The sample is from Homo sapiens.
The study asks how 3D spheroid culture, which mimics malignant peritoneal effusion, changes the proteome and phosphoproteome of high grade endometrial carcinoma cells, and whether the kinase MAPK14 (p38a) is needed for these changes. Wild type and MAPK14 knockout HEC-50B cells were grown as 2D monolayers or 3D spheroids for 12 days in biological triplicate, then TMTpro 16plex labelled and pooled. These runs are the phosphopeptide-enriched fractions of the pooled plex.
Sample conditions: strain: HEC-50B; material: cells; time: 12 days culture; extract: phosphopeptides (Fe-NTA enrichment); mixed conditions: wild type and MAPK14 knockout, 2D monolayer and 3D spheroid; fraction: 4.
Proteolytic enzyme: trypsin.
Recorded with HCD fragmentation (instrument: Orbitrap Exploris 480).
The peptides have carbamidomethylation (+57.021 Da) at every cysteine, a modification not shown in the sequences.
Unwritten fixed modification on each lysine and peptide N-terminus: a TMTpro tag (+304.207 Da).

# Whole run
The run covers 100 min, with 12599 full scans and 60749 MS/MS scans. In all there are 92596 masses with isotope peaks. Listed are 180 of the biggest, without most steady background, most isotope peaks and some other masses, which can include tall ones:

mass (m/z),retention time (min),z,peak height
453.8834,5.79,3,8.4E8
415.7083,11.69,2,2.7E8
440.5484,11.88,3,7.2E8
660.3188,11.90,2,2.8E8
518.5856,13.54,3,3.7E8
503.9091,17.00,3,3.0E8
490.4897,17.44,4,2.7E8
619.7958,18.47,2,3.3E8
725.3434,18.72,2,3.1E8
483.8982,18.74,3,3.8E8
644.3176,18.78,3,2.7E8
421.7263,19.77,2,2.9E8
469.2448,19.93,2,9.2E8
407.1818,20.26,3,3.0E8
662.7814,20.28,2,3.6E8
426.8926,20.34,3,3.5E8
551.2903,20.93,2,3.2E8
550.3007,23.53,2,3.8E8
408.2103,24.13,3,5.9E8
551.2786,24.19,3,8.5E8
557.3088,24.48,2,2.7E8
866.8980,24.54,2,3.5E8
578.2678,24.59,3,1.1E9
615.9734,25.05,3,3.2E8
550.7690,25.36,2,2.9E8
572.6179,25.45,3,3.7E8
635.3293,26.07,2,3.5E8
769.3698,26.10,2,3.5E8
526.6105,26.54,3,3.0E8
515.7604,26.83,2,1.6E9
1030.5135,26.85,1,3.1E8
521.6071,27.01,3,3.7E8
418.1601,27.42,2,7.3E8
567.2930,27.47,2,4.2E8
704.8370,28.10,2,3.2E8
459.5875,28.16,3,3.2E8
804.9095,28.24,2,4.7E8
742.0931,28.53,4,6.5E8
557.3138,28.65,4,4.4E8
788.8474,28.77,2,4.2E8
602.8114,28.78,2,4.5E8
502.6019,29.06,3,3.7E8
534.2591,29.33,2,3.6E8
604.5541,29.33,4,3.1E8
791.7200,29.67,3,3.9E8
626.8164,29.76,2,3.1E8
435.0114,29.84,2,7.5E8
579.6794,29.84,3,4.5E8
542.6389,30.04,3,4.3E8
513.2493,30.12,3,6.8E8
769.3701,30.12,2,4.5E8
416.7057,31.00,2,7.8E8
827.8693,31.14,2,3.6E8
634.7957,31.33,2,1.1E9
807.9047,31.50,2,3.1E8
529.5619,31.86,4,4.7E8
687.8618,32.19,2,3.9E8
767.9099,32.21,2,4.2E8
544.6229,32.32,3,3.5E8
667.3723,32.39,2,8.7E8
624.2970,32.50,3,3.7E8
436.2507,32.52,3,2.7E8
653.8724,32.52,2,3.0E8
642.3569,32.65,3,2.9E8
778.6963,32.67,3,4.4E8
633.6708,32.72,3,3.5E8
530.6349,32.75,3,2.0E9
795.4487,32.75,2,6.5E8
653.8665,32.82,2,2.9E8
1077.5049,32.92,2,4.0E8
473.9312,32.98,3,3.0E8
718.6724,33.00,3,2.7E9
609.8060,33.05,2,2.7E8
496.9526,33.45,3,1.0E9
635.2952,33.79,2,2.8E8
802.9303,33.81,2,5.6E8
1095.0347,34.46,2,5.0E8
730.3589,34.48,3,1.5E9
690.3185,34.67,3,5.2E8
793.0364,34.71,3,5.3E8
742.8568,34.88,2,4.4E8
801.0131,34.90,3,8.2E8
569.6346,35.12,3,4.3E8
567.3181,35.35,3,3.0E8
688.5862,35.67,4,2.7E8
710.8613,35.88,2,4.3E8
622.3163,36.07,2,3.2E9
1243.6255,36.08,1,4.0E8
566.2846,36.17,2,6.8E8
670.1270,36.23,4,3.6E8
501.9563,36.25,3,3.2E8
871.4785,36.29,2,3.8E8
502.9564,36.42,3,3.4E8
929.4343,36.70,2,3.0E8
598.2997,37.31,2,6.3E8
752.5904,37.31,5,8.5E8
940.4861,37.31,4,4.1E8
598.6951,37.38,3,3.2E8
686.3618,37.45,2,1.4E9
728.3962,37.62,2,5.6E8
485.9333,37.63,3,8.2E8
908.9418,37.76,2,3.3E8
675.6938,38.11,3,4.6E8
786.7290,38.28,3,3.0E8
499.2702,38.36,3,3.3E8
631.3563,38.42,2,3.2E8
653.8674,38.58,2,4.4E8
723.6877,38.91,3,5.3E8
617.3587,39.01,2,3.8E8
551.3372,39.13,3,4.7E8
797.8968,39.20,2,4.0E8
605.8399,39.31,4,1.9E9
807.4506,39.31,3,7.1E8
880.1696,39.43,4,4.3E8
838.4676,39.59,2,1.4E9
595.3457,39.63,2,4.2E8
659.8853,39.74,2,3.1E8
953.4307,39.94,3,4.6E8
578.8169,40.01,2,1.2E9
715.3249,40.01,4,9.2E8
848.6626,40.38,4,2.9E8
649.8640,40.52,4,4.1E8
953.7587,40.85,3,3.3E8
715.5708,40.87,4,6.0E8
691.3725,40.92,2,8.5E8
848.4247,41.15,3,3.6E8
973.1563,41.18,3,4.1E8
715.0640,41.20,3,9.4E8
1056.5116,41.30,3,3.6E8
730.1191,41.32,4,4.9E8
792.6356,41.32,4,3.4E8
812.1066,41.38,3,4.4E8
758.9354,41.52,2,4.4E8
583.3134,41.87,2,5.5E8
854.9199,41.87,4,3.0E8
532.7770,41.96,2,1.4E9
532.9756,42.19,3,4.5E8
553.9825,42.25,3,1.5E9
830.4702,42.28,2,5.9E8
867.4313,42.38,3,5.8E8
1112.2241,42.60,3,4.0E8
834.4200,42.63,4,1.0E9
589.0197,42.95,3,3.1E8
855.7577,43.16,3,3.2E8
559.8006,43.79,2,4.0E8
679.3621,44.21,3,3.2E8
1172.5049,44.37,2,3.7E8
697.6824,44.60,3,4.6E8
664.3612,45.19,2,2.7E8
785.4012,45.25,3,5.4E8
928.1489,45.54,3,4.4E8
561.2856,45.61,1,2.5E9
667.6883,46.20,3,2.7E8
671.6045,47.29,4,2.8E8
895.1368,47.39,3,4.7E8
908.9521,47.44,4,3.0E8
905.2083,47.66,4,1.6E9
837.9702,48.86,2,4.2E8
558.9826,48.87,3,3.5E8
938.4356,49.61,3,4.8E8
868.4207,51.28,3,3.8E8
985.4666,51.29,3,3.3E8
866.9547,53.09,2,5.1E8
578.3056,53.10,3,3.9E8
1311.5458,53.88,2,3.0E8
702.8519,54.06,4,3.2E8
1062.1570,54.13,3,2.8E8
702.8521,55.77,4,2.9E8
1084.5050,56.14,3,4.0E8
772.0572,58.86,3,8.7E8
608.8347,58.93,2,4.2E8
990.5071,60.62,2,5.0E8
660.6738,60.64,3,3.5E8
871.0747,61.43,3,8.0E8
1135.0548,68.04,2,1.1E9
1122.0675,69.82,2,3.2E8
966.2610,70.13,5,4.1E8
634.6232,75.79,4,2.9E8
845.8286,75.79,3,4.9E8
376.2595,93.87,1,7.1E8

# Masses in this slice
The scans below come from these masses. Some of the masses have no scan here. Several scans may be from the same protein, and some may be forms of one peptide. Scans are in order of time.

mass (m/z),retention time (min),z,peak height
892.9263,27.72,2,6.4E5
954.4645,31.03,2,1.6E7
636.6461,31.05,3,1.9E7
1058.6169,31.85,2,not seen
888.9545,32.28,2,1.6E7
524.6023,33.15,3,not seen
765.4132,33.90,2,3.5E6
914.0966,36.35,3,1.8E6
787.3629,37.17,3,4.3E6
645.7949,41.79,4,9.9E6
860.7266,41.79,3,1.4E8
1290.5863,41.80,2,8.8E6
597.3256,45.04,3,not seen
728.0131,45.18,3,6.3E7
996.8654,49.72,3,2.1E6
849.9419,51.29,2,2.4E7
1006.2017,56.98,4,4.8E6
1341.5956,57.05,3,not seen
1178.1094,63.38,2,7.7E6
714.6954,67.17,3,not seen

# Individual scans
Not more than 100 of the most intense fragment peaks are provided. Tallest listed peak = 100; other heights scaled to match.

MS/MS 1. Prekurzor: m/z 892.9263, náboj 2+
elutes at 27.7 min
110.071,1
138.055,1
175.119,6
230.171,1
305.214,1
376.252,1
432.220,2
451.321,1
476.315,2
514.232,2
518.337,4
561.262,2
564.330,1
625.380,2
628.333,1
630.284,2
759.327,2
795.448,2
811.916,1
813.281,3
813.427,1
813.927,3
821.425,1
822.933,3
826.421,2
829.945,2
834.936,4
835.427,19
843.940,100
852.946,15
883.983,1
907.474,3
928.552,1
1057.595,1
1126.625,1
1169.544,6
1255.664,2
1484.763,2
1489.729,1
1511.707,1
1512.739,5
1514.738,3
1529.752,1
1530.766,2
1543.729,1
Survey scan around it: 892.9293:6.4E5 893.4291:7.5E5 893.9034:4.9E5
Rank 1: GRPLAEES[+79.9663]EQER
Match probability: 0.85
Alternative assignments: other [0.15]
From: Solute carrier family 35 member F6 (SLC35F6, Q8N357)
Assigned peaks: {"y1": 175.119, "whole tag": 305.214, "y3": 432.220, "b2": 518.337, "y4": 561.262, "b9-H3PO4++": 628.333, "y5-H3PO4": 630.284, "y6-H3PO4": 759.327, "precursor-H3PO4++": 843.940, "b6": 928.552, "b7": 1057.595, "b8-H3PO4": 1126.625, "y10-H3PO4": 1169.544, "b9-H3PO4": 1255.664}

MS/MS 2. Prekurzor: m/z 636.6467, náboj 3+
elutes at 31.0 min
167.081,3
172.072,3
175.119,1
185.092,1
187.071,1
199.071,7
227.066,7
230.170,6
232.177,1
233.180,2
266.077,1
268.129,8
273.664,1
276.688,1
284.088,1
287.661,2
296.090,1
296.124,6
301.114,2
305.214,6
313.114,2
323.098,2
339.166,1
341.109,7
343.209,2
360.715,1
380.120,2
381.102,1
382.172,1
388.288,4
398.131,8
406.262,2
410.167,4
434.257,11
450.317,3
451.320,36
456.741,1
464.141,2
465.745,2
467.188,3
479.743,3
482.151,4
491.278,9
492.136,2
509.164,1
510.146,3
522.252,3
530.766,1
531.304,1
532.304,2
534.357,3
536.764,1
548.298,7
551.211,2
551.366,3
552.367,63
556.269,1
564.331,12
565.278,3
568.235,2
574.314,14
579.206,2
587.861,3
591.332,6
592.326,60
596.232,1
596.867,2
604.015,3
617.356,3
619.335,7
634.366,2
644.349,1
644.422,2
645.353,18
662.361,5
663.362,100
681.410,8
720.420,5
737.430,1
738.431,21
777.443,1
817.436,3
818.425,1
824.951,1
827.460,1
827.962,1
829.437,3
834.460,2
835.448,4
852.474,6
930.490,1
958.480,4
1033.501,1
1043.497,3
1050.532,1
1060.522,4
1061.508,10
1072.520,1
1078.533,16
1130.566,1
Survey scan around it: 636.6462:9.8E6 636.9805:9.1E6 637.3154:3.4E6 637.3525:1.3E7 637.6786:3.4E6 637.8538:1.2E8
Rank 1: EGTAPS[+79.9663]ENGETK
Match probability: 0.99
Alternative assignments: none in contention
From: High mobility group nucleosome-binding domain-containing protein 3 (HMGN3, Q15651)
Assigned peaks: {"int(NG)": 172.072, "int(GE)": 187.071, "y2++": 276.688, "int(ENG)": 301.114, "whole tag": 305.214, "y4-H2O++": 360.715, "a1": 406.262, "b1": 434.257, "y1": 451.320, "b2": 491.278, "y2-H2O": 534.357, "y2": 552.367, "a3": 564.331, "b3-H2O": 574.314, "b3": 592.326, "b4-H2O": 645.353, "b4": 663.362, "y3": 681.410, "y4-H2O": 720.420, "y4": 738.431, "b6-H3PO4": 829.437, "y5-H2O": 834.460, "y5-NH3": 835.448, "y5": 852.474, "b7-H3PO4": 958.480, "y7-H3PO4": 1050.532, "b8-H3PO4": 1072.520}

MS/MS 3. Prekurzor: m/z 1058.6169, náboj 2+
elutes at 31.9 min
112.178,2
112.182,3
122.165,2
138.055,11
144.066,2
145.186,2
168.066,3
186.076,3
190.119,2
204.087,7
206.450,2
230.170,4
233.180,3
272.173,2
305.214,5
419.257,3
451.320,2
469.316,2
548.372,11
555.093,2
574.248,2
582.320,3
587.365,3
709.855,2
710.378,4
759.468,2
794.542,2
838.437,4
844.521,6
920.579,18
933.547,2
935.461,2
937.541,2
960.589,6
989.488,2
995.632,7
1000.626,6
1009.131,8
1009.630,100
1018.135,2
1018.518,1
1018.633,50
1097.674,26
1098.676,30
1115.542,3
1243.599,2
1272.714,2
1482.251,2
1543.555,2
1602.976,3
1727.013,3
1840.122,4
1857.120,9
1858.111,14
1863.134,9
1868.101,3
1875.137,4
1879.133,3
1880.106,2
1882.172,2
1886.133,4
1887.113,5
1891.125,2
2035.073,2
Rank 1: GKGS[+79.9663]PRPQAPK at M+1
Match probability: 0.99
Alternative assignments: none in contention
From: Nucleolar and coiled-body phosphoprotein 1 (NOLC1, Q14978)
Assigned peaks: {"whole tag": 305.214, "y1": 451.320, "y2": 548.372, "b6-H3PO4++": 587.365, "b2": 794.542, "y5": 844.521, "b4-H3PO4": 920.579, "y6": 1000.626, "precursor-H3PO4++": 1009.131, "precursor-H3PO4++ isotope": 1009.630, "y7": 1097.674, "y7 isotope": 1098.676}

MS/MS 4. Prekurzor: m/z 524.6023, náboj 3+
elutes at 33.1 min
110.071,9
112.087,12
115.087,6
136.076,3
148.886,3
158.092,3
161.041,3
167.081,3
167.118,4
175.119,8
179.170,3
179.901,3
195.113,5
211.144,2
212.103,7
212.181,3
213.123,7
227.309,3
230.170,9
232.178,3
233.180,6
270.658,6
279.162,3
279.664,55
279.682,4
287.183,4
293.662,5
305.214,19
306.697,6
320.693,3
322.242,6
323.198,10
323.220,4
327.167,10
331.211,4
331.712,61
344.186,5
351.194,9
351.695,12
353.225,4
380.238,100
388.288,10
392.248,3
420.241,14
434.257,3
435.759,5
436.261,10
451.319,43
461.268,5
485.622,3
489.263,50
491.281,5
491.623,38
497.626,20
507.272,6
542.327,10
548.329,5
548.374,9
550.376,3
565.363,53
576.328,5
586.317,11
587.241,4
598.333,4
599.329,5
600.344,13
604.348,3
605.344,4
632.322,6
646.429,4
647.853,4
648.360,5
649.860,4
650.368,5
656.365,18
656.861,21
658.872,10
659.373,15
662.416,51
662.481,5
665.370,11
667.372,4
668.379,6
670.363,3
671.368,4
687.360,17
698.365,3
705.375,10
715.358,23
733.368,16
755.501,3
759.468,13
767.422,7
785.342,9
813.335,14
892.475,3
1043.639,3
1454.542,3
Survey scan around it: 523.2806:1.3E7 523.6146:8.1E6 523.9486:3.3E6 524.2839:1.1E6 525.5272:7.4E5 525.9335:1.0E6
Rank 1: DS[+79.9663]PEPPNK
Match probability: 0.99
Alternative assignments: none in contention
From: Integrator complex subunit 13 (INTS13, Q9NVM9)
Assigned peaks: {"int(PP-CO)": 167.118, "int(PP)": 195.113, "int(PN)": 212.103, "whole tag": 305.214, "y3-NH3++": 323.198, "y3++": 331.712, "y4++": 380.238, "a1": 392.248, "b1": 420.241, "y1": 451.319, "b2-H3PO4": 489.263, "y2": 565.363, "b3-H3PO4": 586.317, "b2": 587.241, "y3": 662.416, "b4-H3PO4": 715.358, "y4": 759.468, "a4": 785.342, "b4": 813.335}

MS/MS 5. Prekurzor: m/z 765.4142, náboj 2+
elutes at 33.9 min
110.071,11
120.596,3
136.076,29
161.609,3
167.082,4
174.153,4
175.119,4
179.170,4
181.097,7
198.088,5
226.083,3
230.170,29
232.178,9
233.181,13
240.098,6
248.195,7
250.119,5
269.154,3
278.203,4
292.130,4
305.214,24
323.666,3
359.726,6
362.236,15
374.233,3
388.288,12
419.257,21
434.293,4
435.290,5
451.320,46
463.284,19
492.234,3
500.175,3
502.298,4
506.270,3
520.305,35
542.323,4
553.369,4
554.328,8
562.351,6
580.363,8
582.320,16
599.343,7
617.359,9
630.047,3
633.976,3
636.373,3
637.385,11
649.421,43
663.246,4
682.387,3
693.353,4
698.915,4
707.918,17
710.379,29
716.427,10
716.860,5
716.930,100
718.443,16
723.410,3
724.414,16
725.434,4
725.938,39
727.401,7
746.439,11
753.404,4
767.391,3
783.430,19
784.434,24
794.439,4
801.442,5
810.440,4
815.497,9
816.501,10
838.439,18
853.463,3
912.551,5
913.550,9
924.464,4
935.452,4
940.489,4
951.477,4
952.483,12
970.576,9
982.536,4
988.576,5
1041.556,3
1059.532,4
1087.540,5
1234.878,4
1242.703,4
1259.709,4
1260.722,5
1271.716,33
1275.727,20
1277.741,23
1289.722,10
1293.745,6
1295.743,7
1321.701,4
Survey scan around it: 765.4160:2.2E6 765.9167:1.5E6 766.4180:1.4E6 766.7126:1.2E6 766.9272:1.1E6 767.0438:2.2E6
Rank 1: GTGPPS[+79.9663]PTK
Match probability: 0.98
Alternative assignments: none in contention
From: Tubulinyl-Tyr carboxypeptidase 1 (VASH1, Q7L8A9)
Assigned peaks: {"whole tag": 305.214, "y4-H3PO4++": 359.726, "b1": 362.236, "y1-NH3": 434.293, "a2": 435.290, "y1": 451.320, "b2": 463.284, "b3-H2O": 502.298, "b3": 520.305, "b4-H2O": 599.343, "b4": 617.359, "y3": 649.421, "precursor-H3PO4++": 716.427, "y4-H3PO4": 718.443, "b6-H3PO4": 783.430, "y5-H3PO4": 815.497, "y6-H3PO4": 912.551}
Likely co-fragmented peptide: NYQQNYQNSESGEK, 3+, precursor 766.38. Ions: y2 580.363, b2 582.320, y3 637.385, b3 710.379, y4 724.414, b4 838.439, y5 853.463, y6 940.489, b5 952.483

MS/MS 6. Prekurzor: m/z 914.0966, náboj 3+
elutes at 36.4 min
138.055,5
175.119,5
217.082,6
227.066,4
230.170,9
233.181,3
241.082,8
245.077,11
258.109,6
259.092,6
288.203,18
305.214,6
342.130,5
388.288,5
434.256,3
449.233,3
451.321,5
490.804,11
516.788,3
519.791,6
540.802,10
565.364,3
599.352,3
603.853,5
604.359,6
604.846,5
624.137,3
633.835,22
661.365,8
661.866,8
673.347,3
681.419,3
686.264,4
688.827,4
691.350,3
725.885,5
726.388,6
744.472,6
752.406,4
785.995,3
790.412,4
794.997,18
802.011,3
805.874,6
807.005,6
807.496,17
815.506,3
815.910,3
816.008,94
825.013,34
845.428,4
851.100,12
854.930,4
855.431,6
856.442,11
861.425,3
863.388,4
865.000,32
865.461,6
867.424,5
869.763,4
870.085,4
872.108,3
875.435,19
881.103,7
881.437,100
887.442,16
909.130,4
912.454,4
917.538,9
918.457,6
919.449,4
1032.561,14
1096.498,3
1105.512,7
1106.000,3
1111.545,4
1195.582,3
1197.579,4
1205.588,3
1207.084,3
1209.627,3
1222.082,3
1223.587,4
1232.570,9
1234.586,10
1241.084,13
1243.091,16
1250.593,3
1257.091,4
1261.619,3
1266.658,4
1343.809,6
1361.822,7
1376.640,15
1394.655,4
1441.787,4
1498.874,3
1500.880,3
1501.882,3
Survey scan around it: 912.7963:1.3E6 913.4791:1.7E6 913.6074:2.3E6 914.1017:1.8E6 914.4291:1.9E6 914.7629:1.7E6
Rank 1: EVLRDDCS[+79.9663]DGETREENK
Match probability: 0.99
Alternative assignments: none in contention
From: Isoform 3 of Zinc finger protein 655 (ZNF655, Q8N720-3)
Assigned peaks: {"whole tag": 305.214, "b1": 434.256, "y1": 451.321, "b6++": 516.788, "y6++": 540.802, "y2": 565.364, "y8++": 633.835, "b9-H3PO4++": 688.827, "y9++": 691.350, "y11-H3PO4++": 805.874, "y12-H3PO4++": 863.388, "precursor-H3PO4+++": 881.437, "b5": 917.538, "b6": 1032.561, "b16-H3PO4++": 1096.498, "y7": 1209.627, "b8-H3PO4": 1261.619, "y8": 1266.658, "b9-H3PO4": 1376.640}

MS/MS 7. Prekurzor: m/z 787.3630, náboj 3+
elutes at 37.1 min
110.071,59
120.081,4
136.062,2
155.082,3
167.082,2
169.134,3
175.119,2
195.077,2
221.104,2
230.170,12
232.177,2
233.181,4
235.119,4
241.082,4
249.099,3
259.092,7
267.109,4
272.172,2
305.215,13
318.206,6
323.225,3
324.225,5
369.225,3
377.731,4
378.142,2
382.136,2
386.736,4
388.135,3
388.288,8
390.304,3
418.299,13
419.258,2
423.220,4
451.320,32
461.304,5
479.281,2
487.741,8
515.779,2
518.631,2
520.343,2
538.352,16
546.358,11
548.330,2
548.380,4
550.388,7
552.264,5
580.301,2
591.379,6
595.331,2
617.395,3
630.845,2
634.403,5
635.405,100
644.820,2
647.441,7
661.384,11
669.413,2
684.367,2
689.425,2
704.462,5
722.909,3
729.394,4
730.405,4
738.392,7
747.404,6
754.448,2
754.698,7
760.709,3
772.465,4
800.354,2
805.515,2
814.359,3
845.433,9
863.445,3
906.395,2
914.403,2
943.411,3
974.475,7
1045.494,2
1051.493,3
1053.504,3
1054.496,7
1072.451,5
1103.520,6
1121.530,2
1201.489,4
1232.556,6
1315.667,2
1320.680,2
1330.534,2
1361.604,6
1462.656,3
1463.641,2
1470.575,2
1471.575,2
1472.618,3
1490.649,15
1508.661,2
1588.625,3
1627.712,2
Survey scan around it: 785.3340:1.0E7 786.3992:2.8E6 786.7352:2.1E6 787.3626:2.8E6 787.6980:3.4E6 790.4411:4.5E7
Rank 1: LQDS[+79.9663]DEEEEEHPSK
Match probability: 0.99
Alternative assignments: none in contention
From: Nuclear pore complex protein Nup98-Nup96 (NUP98, P52948)
Assigned peaks: {"imm(H)": 110.071, "int(HP)": 235.119, "int(EE-H2O)": 241.082, "int(EH-H2O)": 249.099, "int(EE)": 259.092, "int(EH)": 267.109, "whole tag": 305.215, "y3++": 318.206, "y4-H2O++": 377.731, "y4++": 386.736, "int(EEE)": 388.135, "a1": 390.304, "b1": 418.299, "y1": 451.320, "y6++": 515.779, "y2-H2O": 520.343, "y2": 538.352, "b2": 546.358, "y7++": 580.301, "y3-H2O": 617.395, "y3": 635.405, "y8++": 644.820, "b3": 661.384, "b4-H3PO4": 730.405, "y4-H2O": 754.448, "y4": 772.465, "b11-H3PO4++": 814.359, "b5-H3PO4": 845.433, "b13-H3PO4++": 906.395, "b5": 943.411, "b6-H3PO4": 974.475, "b6": 1072.451, "b7-H3PO4": 1103.520, "b7": 1201.489, "b8-H3PO4": 1232.556, "b8": 1330.534, "b9-H3PO4": 1361.604, "b10-H3PO4": 1490.649, "b10": 1588.625, "b11-H3PO4": 1627.712}

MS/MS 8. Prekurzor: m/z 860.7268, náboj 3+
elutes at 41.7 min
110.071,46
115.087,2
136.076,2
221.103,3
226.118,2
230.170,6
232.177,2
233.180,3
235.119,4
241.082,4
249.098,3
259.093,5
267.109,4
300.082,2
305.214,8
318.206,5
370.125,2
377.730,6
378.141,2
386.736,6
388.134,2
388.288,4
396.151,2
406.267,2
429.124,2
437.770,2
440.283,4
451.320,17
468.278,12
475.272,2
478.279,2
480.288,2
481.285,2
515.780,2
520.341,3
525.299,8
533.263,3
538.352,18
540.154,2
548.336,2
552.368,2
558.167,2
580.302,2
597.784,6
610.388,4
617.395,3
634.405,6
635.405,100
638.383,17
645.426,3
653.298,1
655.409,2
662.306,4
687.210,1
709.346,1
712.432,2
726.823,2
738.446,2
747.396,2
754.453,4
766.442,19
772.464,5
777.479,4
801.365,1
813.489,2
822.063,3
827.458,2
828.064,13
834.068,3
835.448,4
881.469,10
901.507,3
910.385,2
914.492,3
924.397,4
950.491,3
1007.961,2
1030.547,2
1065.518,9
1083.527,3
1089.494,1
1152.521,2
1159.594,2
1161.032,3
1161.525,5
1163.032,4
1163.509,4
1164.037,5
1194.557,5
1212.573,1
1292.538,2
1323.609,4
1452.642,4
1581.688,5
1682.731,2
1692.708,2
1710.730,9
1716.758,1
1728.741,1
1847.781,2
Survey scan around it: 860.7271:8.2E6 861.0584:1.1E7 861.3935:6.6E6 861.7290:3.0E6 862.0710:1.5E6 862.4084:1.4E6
Relative to scan 7, the neutral mass is about 220.09 Da heavier. Shared peaks include scan 7's y1, y2, y3, y3++, y4, y4++, y6++ and y7++. Moved by the same mass: that scan's b1 to 638.383 (b3 here), b2 to 766.442 (b4 here), b3 to 881.469 (b5 here), b6 to 1292.538 (b8 here).
Rank 1: YGLQDS[+79.9663]DEEEEEHPSK
Match probability: 0.99
Alternative assignments: none in contention
From: Nuclear pore complex protein Nup98-Nup96 (NUP98, P52948)
Assigned peaks: {"imm(H)": 110.071, "imm(Y)": 136.076, "int(HP)": 235.119, "int(EE-H2O)": 241.082, "int(EH-H2O)": 249.098, "int(EE)": 259.093, "int(EH)": 267.109, "whole tag": 305.214, "y3++": 318.206, "int(EEE-H2O)": 370.125, "y4-H2O++": 377.730, "int(EEH-H2O)": 378.141, "y4++": 386.736, "int(EEE)": 388.134, "int(EEH)": 396.151, "a1": 440.283, "y1": 451.320, "b1": 468.278, "y6++": 515.780, "y2-H2O": 520.341, "b2": 525.299, "y2": 538.352, "y7++": 580.302, "a3": 610.388, "y3-H2O": 617.395, "y3": 635.405, "b3": 638.383, "y9++": 709.346, "a4": 738.446, "y4-H2O": 754.453, "b4": 766.442, "y4": 772.464, "y11-H3PO4++": 801.365, "precursor-H3PO4+++": 828.064, "b5": 881.469, "y5": 901.507, "b13-H3PO4++": 924.397, "b6-H3PO4": 950.491, "y15-H3PO4++": 1007.961, "y6": 1030.547, "b7-H3PO4": 1065.518, "y7": 1159.594, "b8-H3PO4": 1194.557, "b8": 1292.538, "b9-H3PO4": 1323.609, "b10-H3PO4": 1452.642, "b11-H3PO4": 1581.688, "b12-H3PO4": 1710.730, "y12-H3PO4": 1716.758, "b13-H3PO4": 1847.781}

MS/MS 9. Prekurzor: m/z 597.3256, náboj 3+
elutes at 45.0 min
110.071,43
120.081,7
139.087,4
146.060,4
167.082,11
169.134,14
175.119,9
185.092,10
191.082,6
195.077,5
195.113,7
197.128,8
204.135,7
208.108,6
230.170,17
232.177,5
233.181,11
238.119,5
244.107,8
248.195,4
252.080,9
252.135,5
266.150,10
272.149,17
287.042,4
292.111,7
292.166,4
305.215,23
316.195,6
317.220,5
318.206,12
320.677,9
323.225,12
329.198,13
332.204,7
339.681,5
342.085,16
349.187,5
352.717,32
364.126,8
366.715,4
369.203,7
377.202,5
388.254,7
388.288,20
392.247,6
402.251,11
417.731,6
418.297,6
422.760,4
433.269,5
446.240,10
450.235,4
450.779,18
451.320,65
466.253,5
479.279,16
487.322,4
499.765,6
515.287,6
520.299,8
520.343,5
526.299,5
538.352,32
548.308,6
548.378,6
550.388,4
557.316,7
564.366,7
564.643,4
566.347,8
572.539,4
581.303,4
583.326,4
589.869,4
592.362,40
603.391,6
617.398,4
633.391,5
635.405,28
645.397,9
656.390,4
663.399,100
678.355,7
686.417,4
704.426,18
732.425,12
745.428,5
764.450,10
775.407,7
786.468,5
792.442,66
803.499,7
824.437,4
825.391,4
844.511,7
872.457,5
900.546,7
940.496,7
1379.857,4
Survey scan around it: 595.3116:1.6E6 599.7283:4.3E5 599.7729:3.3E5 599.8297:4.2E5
Rank 1: SSLAEPVS[+79.9663]PSK
Match probability: 0.99
Alternative assignments: none in contention
From: A-kinase anchor protein 10, mitochondrial (AKAP10, O43572)
Assigned peaks: {"int(PS-H2O)": 167.082, "int(PV-CO)": 169.134, "int(PS)": 185.092, "int(PV)": 197.128, "whole tag": 305.215, "y3++": 318.206, "y4-H3PO4++": 352.717, "int(PVS[+79.9663])": 364.126, "b1": 392.247, "y5-H3PO4++": 402.251, "y6-H3PO4++": 450.779, "y1": 451.320, "b2": 479.279, "y6++": 499.765, "y2-H2O": 520.343, "y2": 538.352, "a3": 564.366, "b3": 592.362, "y3-H2O": 617.398, "y3": 635.405, "b4": 663.399, "y4-H3PO4": 704.426, "a5": 764.450, "b5": 792.442, "y5-H3PO4": 803.499, "y6-H3PO4": 900.546}

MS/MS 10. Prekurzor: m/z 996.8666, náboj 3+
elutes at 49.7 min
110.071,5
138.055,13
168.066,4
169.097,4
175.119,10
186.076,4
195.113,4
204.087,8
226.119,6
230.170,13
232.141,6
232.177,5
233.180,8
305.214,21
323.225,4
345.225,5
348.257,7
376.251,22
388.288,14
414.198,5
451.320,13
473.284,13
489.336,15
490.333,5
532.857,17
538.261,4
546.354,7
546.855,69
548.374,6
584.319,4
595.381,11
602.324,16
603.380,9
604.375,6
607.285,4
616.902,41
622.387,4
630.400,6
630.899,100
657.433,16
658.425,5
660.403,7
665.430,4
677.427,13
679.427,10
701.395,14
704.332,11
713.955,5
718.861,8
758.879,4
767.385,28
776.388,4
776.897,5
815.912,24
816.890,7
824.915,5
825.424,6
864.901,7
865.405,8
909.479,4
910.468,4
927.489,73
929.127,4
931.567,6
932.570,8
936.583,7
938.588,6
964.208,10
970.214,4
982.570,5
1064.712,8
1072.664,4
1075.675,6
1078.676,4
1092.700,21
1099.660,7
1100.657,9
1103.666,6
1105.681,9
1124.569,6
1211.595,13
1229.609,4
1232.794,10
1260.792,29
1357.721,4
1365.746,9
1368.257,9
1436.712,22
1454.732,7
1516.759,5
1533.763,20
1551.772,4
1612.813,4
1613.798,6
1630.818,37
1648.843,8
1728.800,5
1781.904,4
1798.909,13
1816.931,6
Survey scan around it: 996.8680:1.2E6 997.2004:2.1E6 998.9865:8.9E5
Rank 1: ALNGKPAPPPQSQS[+79.9663]PEVEQLGR
Match probability: 0.95
Alternative assignments: none in contention
From: Nuclear pore complex protein Nup98-Nup96 (NUP98, P52948)
Assigned peaks: {"int(PA)": 169.097, "y1": 175.119, "int(PP)": 195.113, "int(PQ)": 226.119, "y2": 232.141, "whole tag": 305.214, "y3": 345.225, "a1": 348.257, "b1": 376.251, "y4": 473.284, "b2": 489.336, "int(GK)": 490.333, "int(PPQSQ)": 538.261, "b5++": 546.855, "y5-H2O": 584.319, "b6++": 595.381, "y5": 602.324, "b3": 603.380, "int(NGK)": 604.375, "b7-NH3++": 622.387, "b7++": 630.899, "int(GKPA)": 658.425, "b4": 660.403, "b8++": 679.427, "y6": 701.395, "y13-H3PO4++": 718.861, "y14-H3PO4++": 767.385, "y15-H3PO4++": 815.912, "y15++": 864.901, "y15++ isotope": 865.405, "y8-H2O": 909.479, "y8-NH3": 910.468, "y8": 927.489, "precursor-H3PO4+++": 964.208, "b14-H3PO4++": 982.570, "a5": 1064.712, "b5-NH3": 1075.675, "b5": 1092.700, "y10-H3PO4": 1124.569, "y11-H3PO4": 1211.595, "a7": 1232.794, "b7": 1260.792, "y13-H3PO4": 1436.712, "y14-H3PO4": 1533.763, "y15-H3PO4": 1630.818, "y15": 1728.800, "y17-H3PO4": 1798.909}

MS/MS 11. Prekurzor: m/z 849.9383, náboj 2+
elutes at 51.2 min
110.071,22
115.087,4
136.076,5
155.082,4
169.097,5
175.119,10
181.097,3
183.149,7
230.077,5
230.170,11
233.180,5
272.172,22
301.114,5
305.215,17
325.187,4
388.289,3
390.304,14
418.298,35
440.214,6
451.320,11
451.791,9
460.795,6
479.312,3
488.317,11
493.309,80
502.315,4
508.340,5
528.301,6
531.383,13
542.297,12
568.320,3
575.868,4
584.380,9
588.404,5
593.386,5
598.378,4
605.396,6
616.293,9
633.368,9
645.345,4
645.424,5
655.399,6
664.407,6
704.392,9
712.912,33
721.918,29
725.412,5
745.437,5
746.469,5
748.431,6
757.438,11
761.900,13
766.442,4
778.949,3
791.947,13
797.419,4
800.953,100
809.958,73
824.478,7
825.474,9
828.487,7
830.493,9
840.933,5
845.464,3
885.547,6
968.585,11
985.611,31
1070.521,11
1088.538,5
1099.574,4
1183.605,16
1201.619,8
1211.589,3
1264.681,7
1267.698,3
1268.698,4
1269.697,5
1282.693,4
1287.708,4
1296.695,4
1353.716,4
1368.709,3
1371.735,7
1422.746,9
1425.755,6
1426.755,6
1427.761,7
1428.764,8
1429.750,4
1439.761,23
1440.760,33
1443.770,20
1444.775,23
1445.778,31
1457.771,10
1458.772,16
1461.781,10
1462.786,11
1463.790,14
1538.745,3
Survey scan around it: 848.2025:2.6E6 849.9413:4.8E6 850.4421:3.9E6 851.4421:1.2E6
Rank 1: LLGGTRT[+79.9663]PINDAS
Match probability: 0.99
Alternative assignments: none in contention
From: Solute carrier family 35 member F6 (SLC35F6, Q8N357)
Assigned peaks: {"int(NDA)": 301.114, "whole tag": 305.215, "int(PIN)": 325.187, "a1": 390.304, "b1": 418.298, "int(PIND)": 440.214, "b6++": 451.791, "b7-H3PO4++": 493.309, "b2": 531.383, "b7++": 542.297, "b3": 588.404, "b9-H3PO4++": 598.378, "y6": 616.293, "b4": 645.424, "b10-H3PO4++": 655.399, "b10++": 704.392, "b11-H3PO4++": 712.912, "b5": 746.469, "b12-H3PO4++": 748.431, "b11++": 761.900, "b12++": 797.419, "precursor-H3PO4++": 800.953, "precursor-H2O++": 840.933, "b6-NH3": 885.547, "b7-H3PO4": 985.611, "y11-H3PO4": 1070.521, "y12-H3PO4": 1183.605}

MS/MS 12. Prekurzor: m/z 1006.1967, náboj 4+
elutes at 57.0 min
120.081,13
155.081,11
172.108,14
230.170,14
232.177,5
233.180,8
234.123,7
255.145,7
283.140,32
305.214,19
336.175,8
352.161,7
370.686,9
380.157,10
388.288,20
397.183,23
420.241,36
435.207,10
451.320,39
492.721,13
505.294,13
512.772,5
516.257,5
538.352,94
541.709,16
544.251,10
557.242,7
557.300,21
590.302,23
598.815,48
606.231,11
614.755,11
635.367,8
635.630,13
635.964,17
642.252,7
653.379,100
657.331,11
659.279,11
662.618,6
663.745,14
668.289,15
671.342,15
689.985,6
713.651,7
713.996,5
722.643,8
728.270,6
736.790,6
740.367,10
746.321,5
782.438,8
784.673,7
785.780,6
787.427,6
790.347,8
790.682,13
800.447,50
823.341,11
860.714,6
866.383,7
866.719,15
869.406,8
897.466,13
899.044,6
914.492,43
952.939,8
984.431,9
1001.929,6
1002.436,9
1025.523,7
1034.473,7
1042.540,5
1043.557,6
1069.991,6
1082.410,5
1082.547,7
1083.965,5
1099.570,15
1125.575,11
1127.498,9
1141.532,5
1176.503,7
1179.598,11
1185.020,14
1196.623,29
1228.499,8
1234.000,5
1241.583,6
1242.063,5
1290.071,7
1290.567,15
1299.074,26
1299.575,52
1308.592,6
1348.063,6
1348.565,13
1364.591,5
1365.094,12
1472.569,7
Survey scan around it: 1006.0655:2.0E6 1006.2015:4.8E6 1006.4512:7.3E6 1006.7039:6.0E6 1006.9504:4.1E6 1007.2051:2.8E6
Rank 1: DHNS[+79.9663]EDEDEDKYADDIDMPGQNFDSK
Match probability: 0.99
Alternative assignments: none in contention
From: Pre-mRNA-splicing factor SLU7 (SLU7, O95391)
Assigned peaks: {"imm(F)": 120.081, "int(PG)": 155.081, "int(PGQ)": 283.140, "whole tag": 305.214, "b3++": 336.175, "b4-H3PO4++": 370.686, "int(PGQN)": 397.183, "b1": 420.241, "b5-H3PO4++": 435.207, "y1": 451.320, "b6-H3PO4++": 492.721, "y6-H2O++": 512.772, "y2": 538.352, "b6++": 541.709, "int(PGQNF)": 544.251, "b7-H3PO4++": 557.242, "b2": 557.300, "y8-NH3++": 590.302, "y8++": 598.815, "b7++": 606.231, "b8-H3PO4++": 614.755, "y3-H2O": 635.367, "y3": 653.379, "int(PGQNFD)": 659.279, "b8++": 663.745, "b11+++": 668.289, "b3": 671.342, "b12+++": 722.643, "b9++": 728.270, "b10-H3PO4++": 736.790, "b4-H3PO4": 740.367, "b13+++": 746.321, "y4-H2O": 782.438, "b10++": 785.780, "y4": 800.447, "b5-H3PO4": 869.406, "y5-NH3": 897.466, "b17+++": 899.044, "y5": 914.492, "b11-H3PO4++": 952.939, "b6-H3PO4": 984.431, "b11++": 1001.929, "b11++ isotope": 1002.436, "y6-NH3": 1025.523, "b12-H3PO4++": 1034.473, "y6": 1042.540, "b13-H3PO4++": 1069.991, "b6": 1082.410, "y7-NH3": 1082.547, "y7": 1099.570, "b14-H3PO4++": 1127.498, "b14++": 1176.503, "y8-NH3": 1179.598, "b15-H3PO4++": 1185.020, "y8": 1196.623, "b8-H3PO4": 1228.499, "b15++": 1234.000, "b17-H3PO4++": 1299.074, "b17-H3PO4++ isotope": 1299.575, "b17++": 1348.063, "b17++ isotope": 1348.565, "b18-H3PO4++": 1364.591, "b18-H3PO4++ isotope": 1365.094, "b10-H3PO4": 1472.569}

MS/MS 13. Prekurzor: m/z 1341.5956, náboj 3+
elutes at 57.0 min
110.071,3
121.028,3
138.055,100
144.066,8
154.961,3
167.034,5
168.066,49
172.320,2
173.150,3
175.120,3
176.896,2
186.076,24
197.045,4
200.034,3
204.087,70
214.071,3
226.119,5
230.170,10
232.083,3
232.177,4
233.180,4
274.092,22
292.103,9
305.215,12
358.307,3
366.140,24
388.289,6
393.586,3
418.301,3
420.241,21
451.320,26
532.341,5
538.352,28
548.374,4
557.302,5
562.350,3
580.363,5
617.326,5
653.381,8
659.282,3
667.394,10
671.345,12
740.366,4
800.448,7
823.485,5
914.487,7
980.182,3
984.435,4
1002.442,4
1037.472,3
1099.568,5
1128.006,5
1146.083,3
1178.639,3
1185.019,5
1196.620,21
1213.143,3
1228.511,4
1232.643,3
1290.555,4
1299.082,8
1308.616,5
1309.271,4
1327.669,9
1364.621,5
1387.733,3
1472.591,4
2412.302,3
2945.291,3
Rank 1: DHNS[+79.9663]EDEDEDKYADDIDMPGQNFDSK at M+1
Match probability: 0.99
Alternative assignments: none in contention
From: Pre-mRNA-splicing factor SLU7 (SLU7, O95391)
Assigned peaks: {"imm(H)": 110.071, "whole tag": 305.215, "b1": 420.241, "y1": 451.320, "y2": 538.352, "b2": 557.302, "y3": 653.381, "int(PGQNFD)": 659.282, "b3": 671.345, "b4-H3PO4": 740.366, "y4": 800.448, "y5": 914.487, "b6-H3PO4": 984.435, "y7": 1099.568, "b15-H3PO4++": 1185.019, "y8": 1196.620, "b8-H3PO4": 1228.511, "b16++": 1290.555, "b17-H3PO4++": 1299.082, "precursor-H3PO4+++": 1308.616, "y9": 1327.669, "b10-H3PO4": 1472.591}

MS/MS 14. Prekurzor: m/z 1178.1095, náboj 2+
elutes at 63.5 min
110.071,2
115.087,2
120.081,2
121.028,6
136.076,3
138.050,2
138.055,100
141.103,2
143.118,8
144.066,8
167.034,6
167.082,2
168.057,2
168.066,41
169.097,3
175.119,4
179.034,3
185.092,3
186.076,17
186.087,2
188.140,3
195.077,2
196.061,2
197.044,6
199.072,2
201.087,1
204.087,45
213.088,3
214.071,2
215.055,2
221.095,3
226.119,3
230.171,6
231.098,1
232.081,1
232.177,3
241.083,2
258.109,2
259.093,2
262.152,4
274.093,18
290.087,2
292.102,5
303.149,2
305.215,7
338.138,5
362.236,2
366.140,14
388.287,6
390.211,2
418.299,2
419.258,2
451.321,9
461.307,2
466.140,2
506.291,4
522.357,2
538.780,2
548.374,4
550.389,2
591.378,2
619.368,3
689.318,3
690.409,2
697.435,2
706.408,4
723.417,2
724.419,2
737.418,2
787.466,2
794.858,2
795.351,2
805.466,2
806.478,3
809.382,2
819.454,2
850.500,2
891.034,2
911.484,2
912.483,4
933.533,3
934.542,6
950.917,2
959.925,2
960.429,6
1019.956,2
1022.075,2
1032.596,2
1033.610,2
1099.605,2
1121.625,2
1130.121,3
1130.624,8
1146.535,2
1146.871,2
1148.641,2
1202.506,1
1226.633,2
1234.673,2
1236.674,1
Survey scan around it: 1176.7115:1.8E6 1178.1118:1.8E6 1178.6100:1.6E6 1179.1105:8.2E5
Rank 1: GGSISVQVNSIKFDS[+79.9663]E
Match probability: 0.75
Alternative assignments: GGSISVQVNS[+79.9663]IKFDSE [0.10]
From: Nucleolar and coiled-body phosphoprotein 1 (NOLC1, Q14978)
Assigned peaks (best match): {"imm(F)": 120.081, "whole tag": 305.215, "b1": 362.236, "b2": 419.258, "b3": 506.291, "a4": 591.378, "b4": 619.368, "b5": 706.408, "b6-H2O": 787.466, "b6": 805.466, "y5-H3PO4": 911.484, "b7": 933.533, "b8": 1032.596}

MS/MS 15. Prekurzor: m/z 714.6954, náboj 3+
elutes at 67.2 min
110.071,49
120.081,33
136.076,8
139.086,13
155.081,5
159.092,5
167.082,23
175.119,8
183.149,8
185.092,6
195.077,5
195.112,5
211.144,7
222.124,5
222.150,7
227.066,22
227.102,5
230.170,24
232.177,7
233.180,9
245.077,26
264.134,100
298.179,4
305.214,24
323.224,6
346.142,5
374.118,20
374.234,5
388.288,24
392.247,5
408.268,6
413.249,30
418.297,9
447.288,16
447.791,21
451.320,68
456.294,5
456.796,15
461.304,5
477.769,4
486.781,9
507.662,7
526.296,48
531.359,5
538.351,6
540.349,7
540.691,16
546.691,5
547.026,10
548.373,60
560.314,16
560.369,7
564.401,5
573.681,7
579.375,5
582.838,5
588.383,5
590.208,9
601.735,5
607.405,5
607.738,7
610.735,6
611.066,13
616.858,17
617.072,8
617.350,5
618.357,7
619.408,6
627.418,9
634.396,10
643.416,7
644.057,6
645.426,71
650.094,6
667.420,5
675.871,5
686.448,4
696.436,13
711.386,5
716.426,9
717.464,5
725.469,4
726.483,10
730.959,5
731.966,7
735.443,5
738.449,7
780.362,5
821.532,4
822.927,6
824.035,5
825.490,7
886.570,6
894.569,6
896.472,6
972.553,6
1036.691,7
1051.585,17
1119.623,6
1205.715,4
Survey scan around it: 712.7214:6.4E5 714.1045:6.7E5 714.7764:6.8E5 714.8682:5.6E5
Rank 1: LS[+79.9663]RGRPLAEESEQER at M+1
Match probability: 0.45
Alternative assignments: other [0.55]
From: Solute carrier family 35 member F6 (SLC35F6, Q8N357), if the peptide is right
Assigned peaks: {"y1": 175.119, "b5++": 477.769, "b6++": 526.296, "b7++": 582.838, "b8++": 618.357, "b6": 1051.585}

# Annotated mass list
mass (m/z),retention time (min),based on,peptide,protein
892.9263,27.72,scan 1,GRPLAEES[+79.9663]EQER,SLC35F6
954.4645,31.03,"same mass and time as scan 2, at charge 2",EGTAPS[+79.9663]ENGETK,HMGN3
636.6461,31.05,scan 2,EGTAPS[+79.9663]ENGETK,HMGN3
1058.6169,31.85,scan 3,GKGS[+79.9663]PRPQAPK at M+1,NOLC1
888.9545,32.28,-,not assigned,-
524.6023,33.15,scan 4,DS[+79.9663]PEPPNK,INTS13
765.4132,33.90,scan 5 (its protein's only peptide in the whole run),GTGPPS[+79.9663]PTK,VASH1 (rests on one peptide)
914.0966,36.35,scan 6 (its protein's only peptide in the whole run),EVLRDDCS[+79.9663]DGETREENK,ZNF655 (rests on one peptide)
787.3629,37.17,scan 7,LQDS[+79.9663]DEEEEEHPSK,NUP98
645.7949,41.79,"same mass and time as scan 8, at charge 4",YGLQDS[+79.9663]DEEEEEHPSK,NUP98
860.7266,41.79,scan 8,YGLQDS[+79.9663]DEEEEEHPSK,NUP98
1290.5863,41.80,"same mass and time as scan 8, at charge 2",YGLQDS[+79.9663]DEEEEEHPSK,NUP98
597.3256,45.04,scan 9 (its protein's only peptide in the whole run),SSLAEPVS[+79.9663]PSK,AKAP10 (rests on one peptide)
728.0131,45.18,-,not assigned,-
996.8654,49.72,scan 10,ALNGKPAPPPQSQS[+79.9663]PEVEQLGR,NUP98
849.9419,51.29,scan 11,LLGGTRT[+79.9663]PINDAS,SLC35F6
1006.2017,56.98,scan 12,DHNS[+79.9663]EDEDEDKYADDIDMPGQNFDSK,SLU7
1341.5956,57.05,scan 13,DHNS[+79.9663]EDEDEDKYADDIDMPGQNFDSK at M+1,SLU7
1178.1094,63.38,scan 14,GGSISVQVNSIKFDS[+79.9663]E (site uncertain),NOLC1
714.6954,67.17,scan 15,LS[+79.9663]RGRPLAEESEQER at M+1 (only a guess),"SLC35F6, if the peptide is right"

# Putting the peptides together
- Scans 1 and 11: 2 peptides of Solute carrier family 35 member F6 (SLC35F6, Q8N357). These scans cover residues 347-371 of its 371 residues. Scan 15 may belong here too.
- Scans 3 and 14: 2 peptides of Nucleolar and coiled-body phosphoprotein 1 (NOLC1, Q14978). These scans cover residues 535-545 and 684-699 of its 699 residues.
- Scans 7, 8 and 10: 3 peptides of Nuclear pore complex protein Nup98-Nup96 (NUP98, P52948). These scans cover residues 883-898 and 921-942 of its 1817 residues.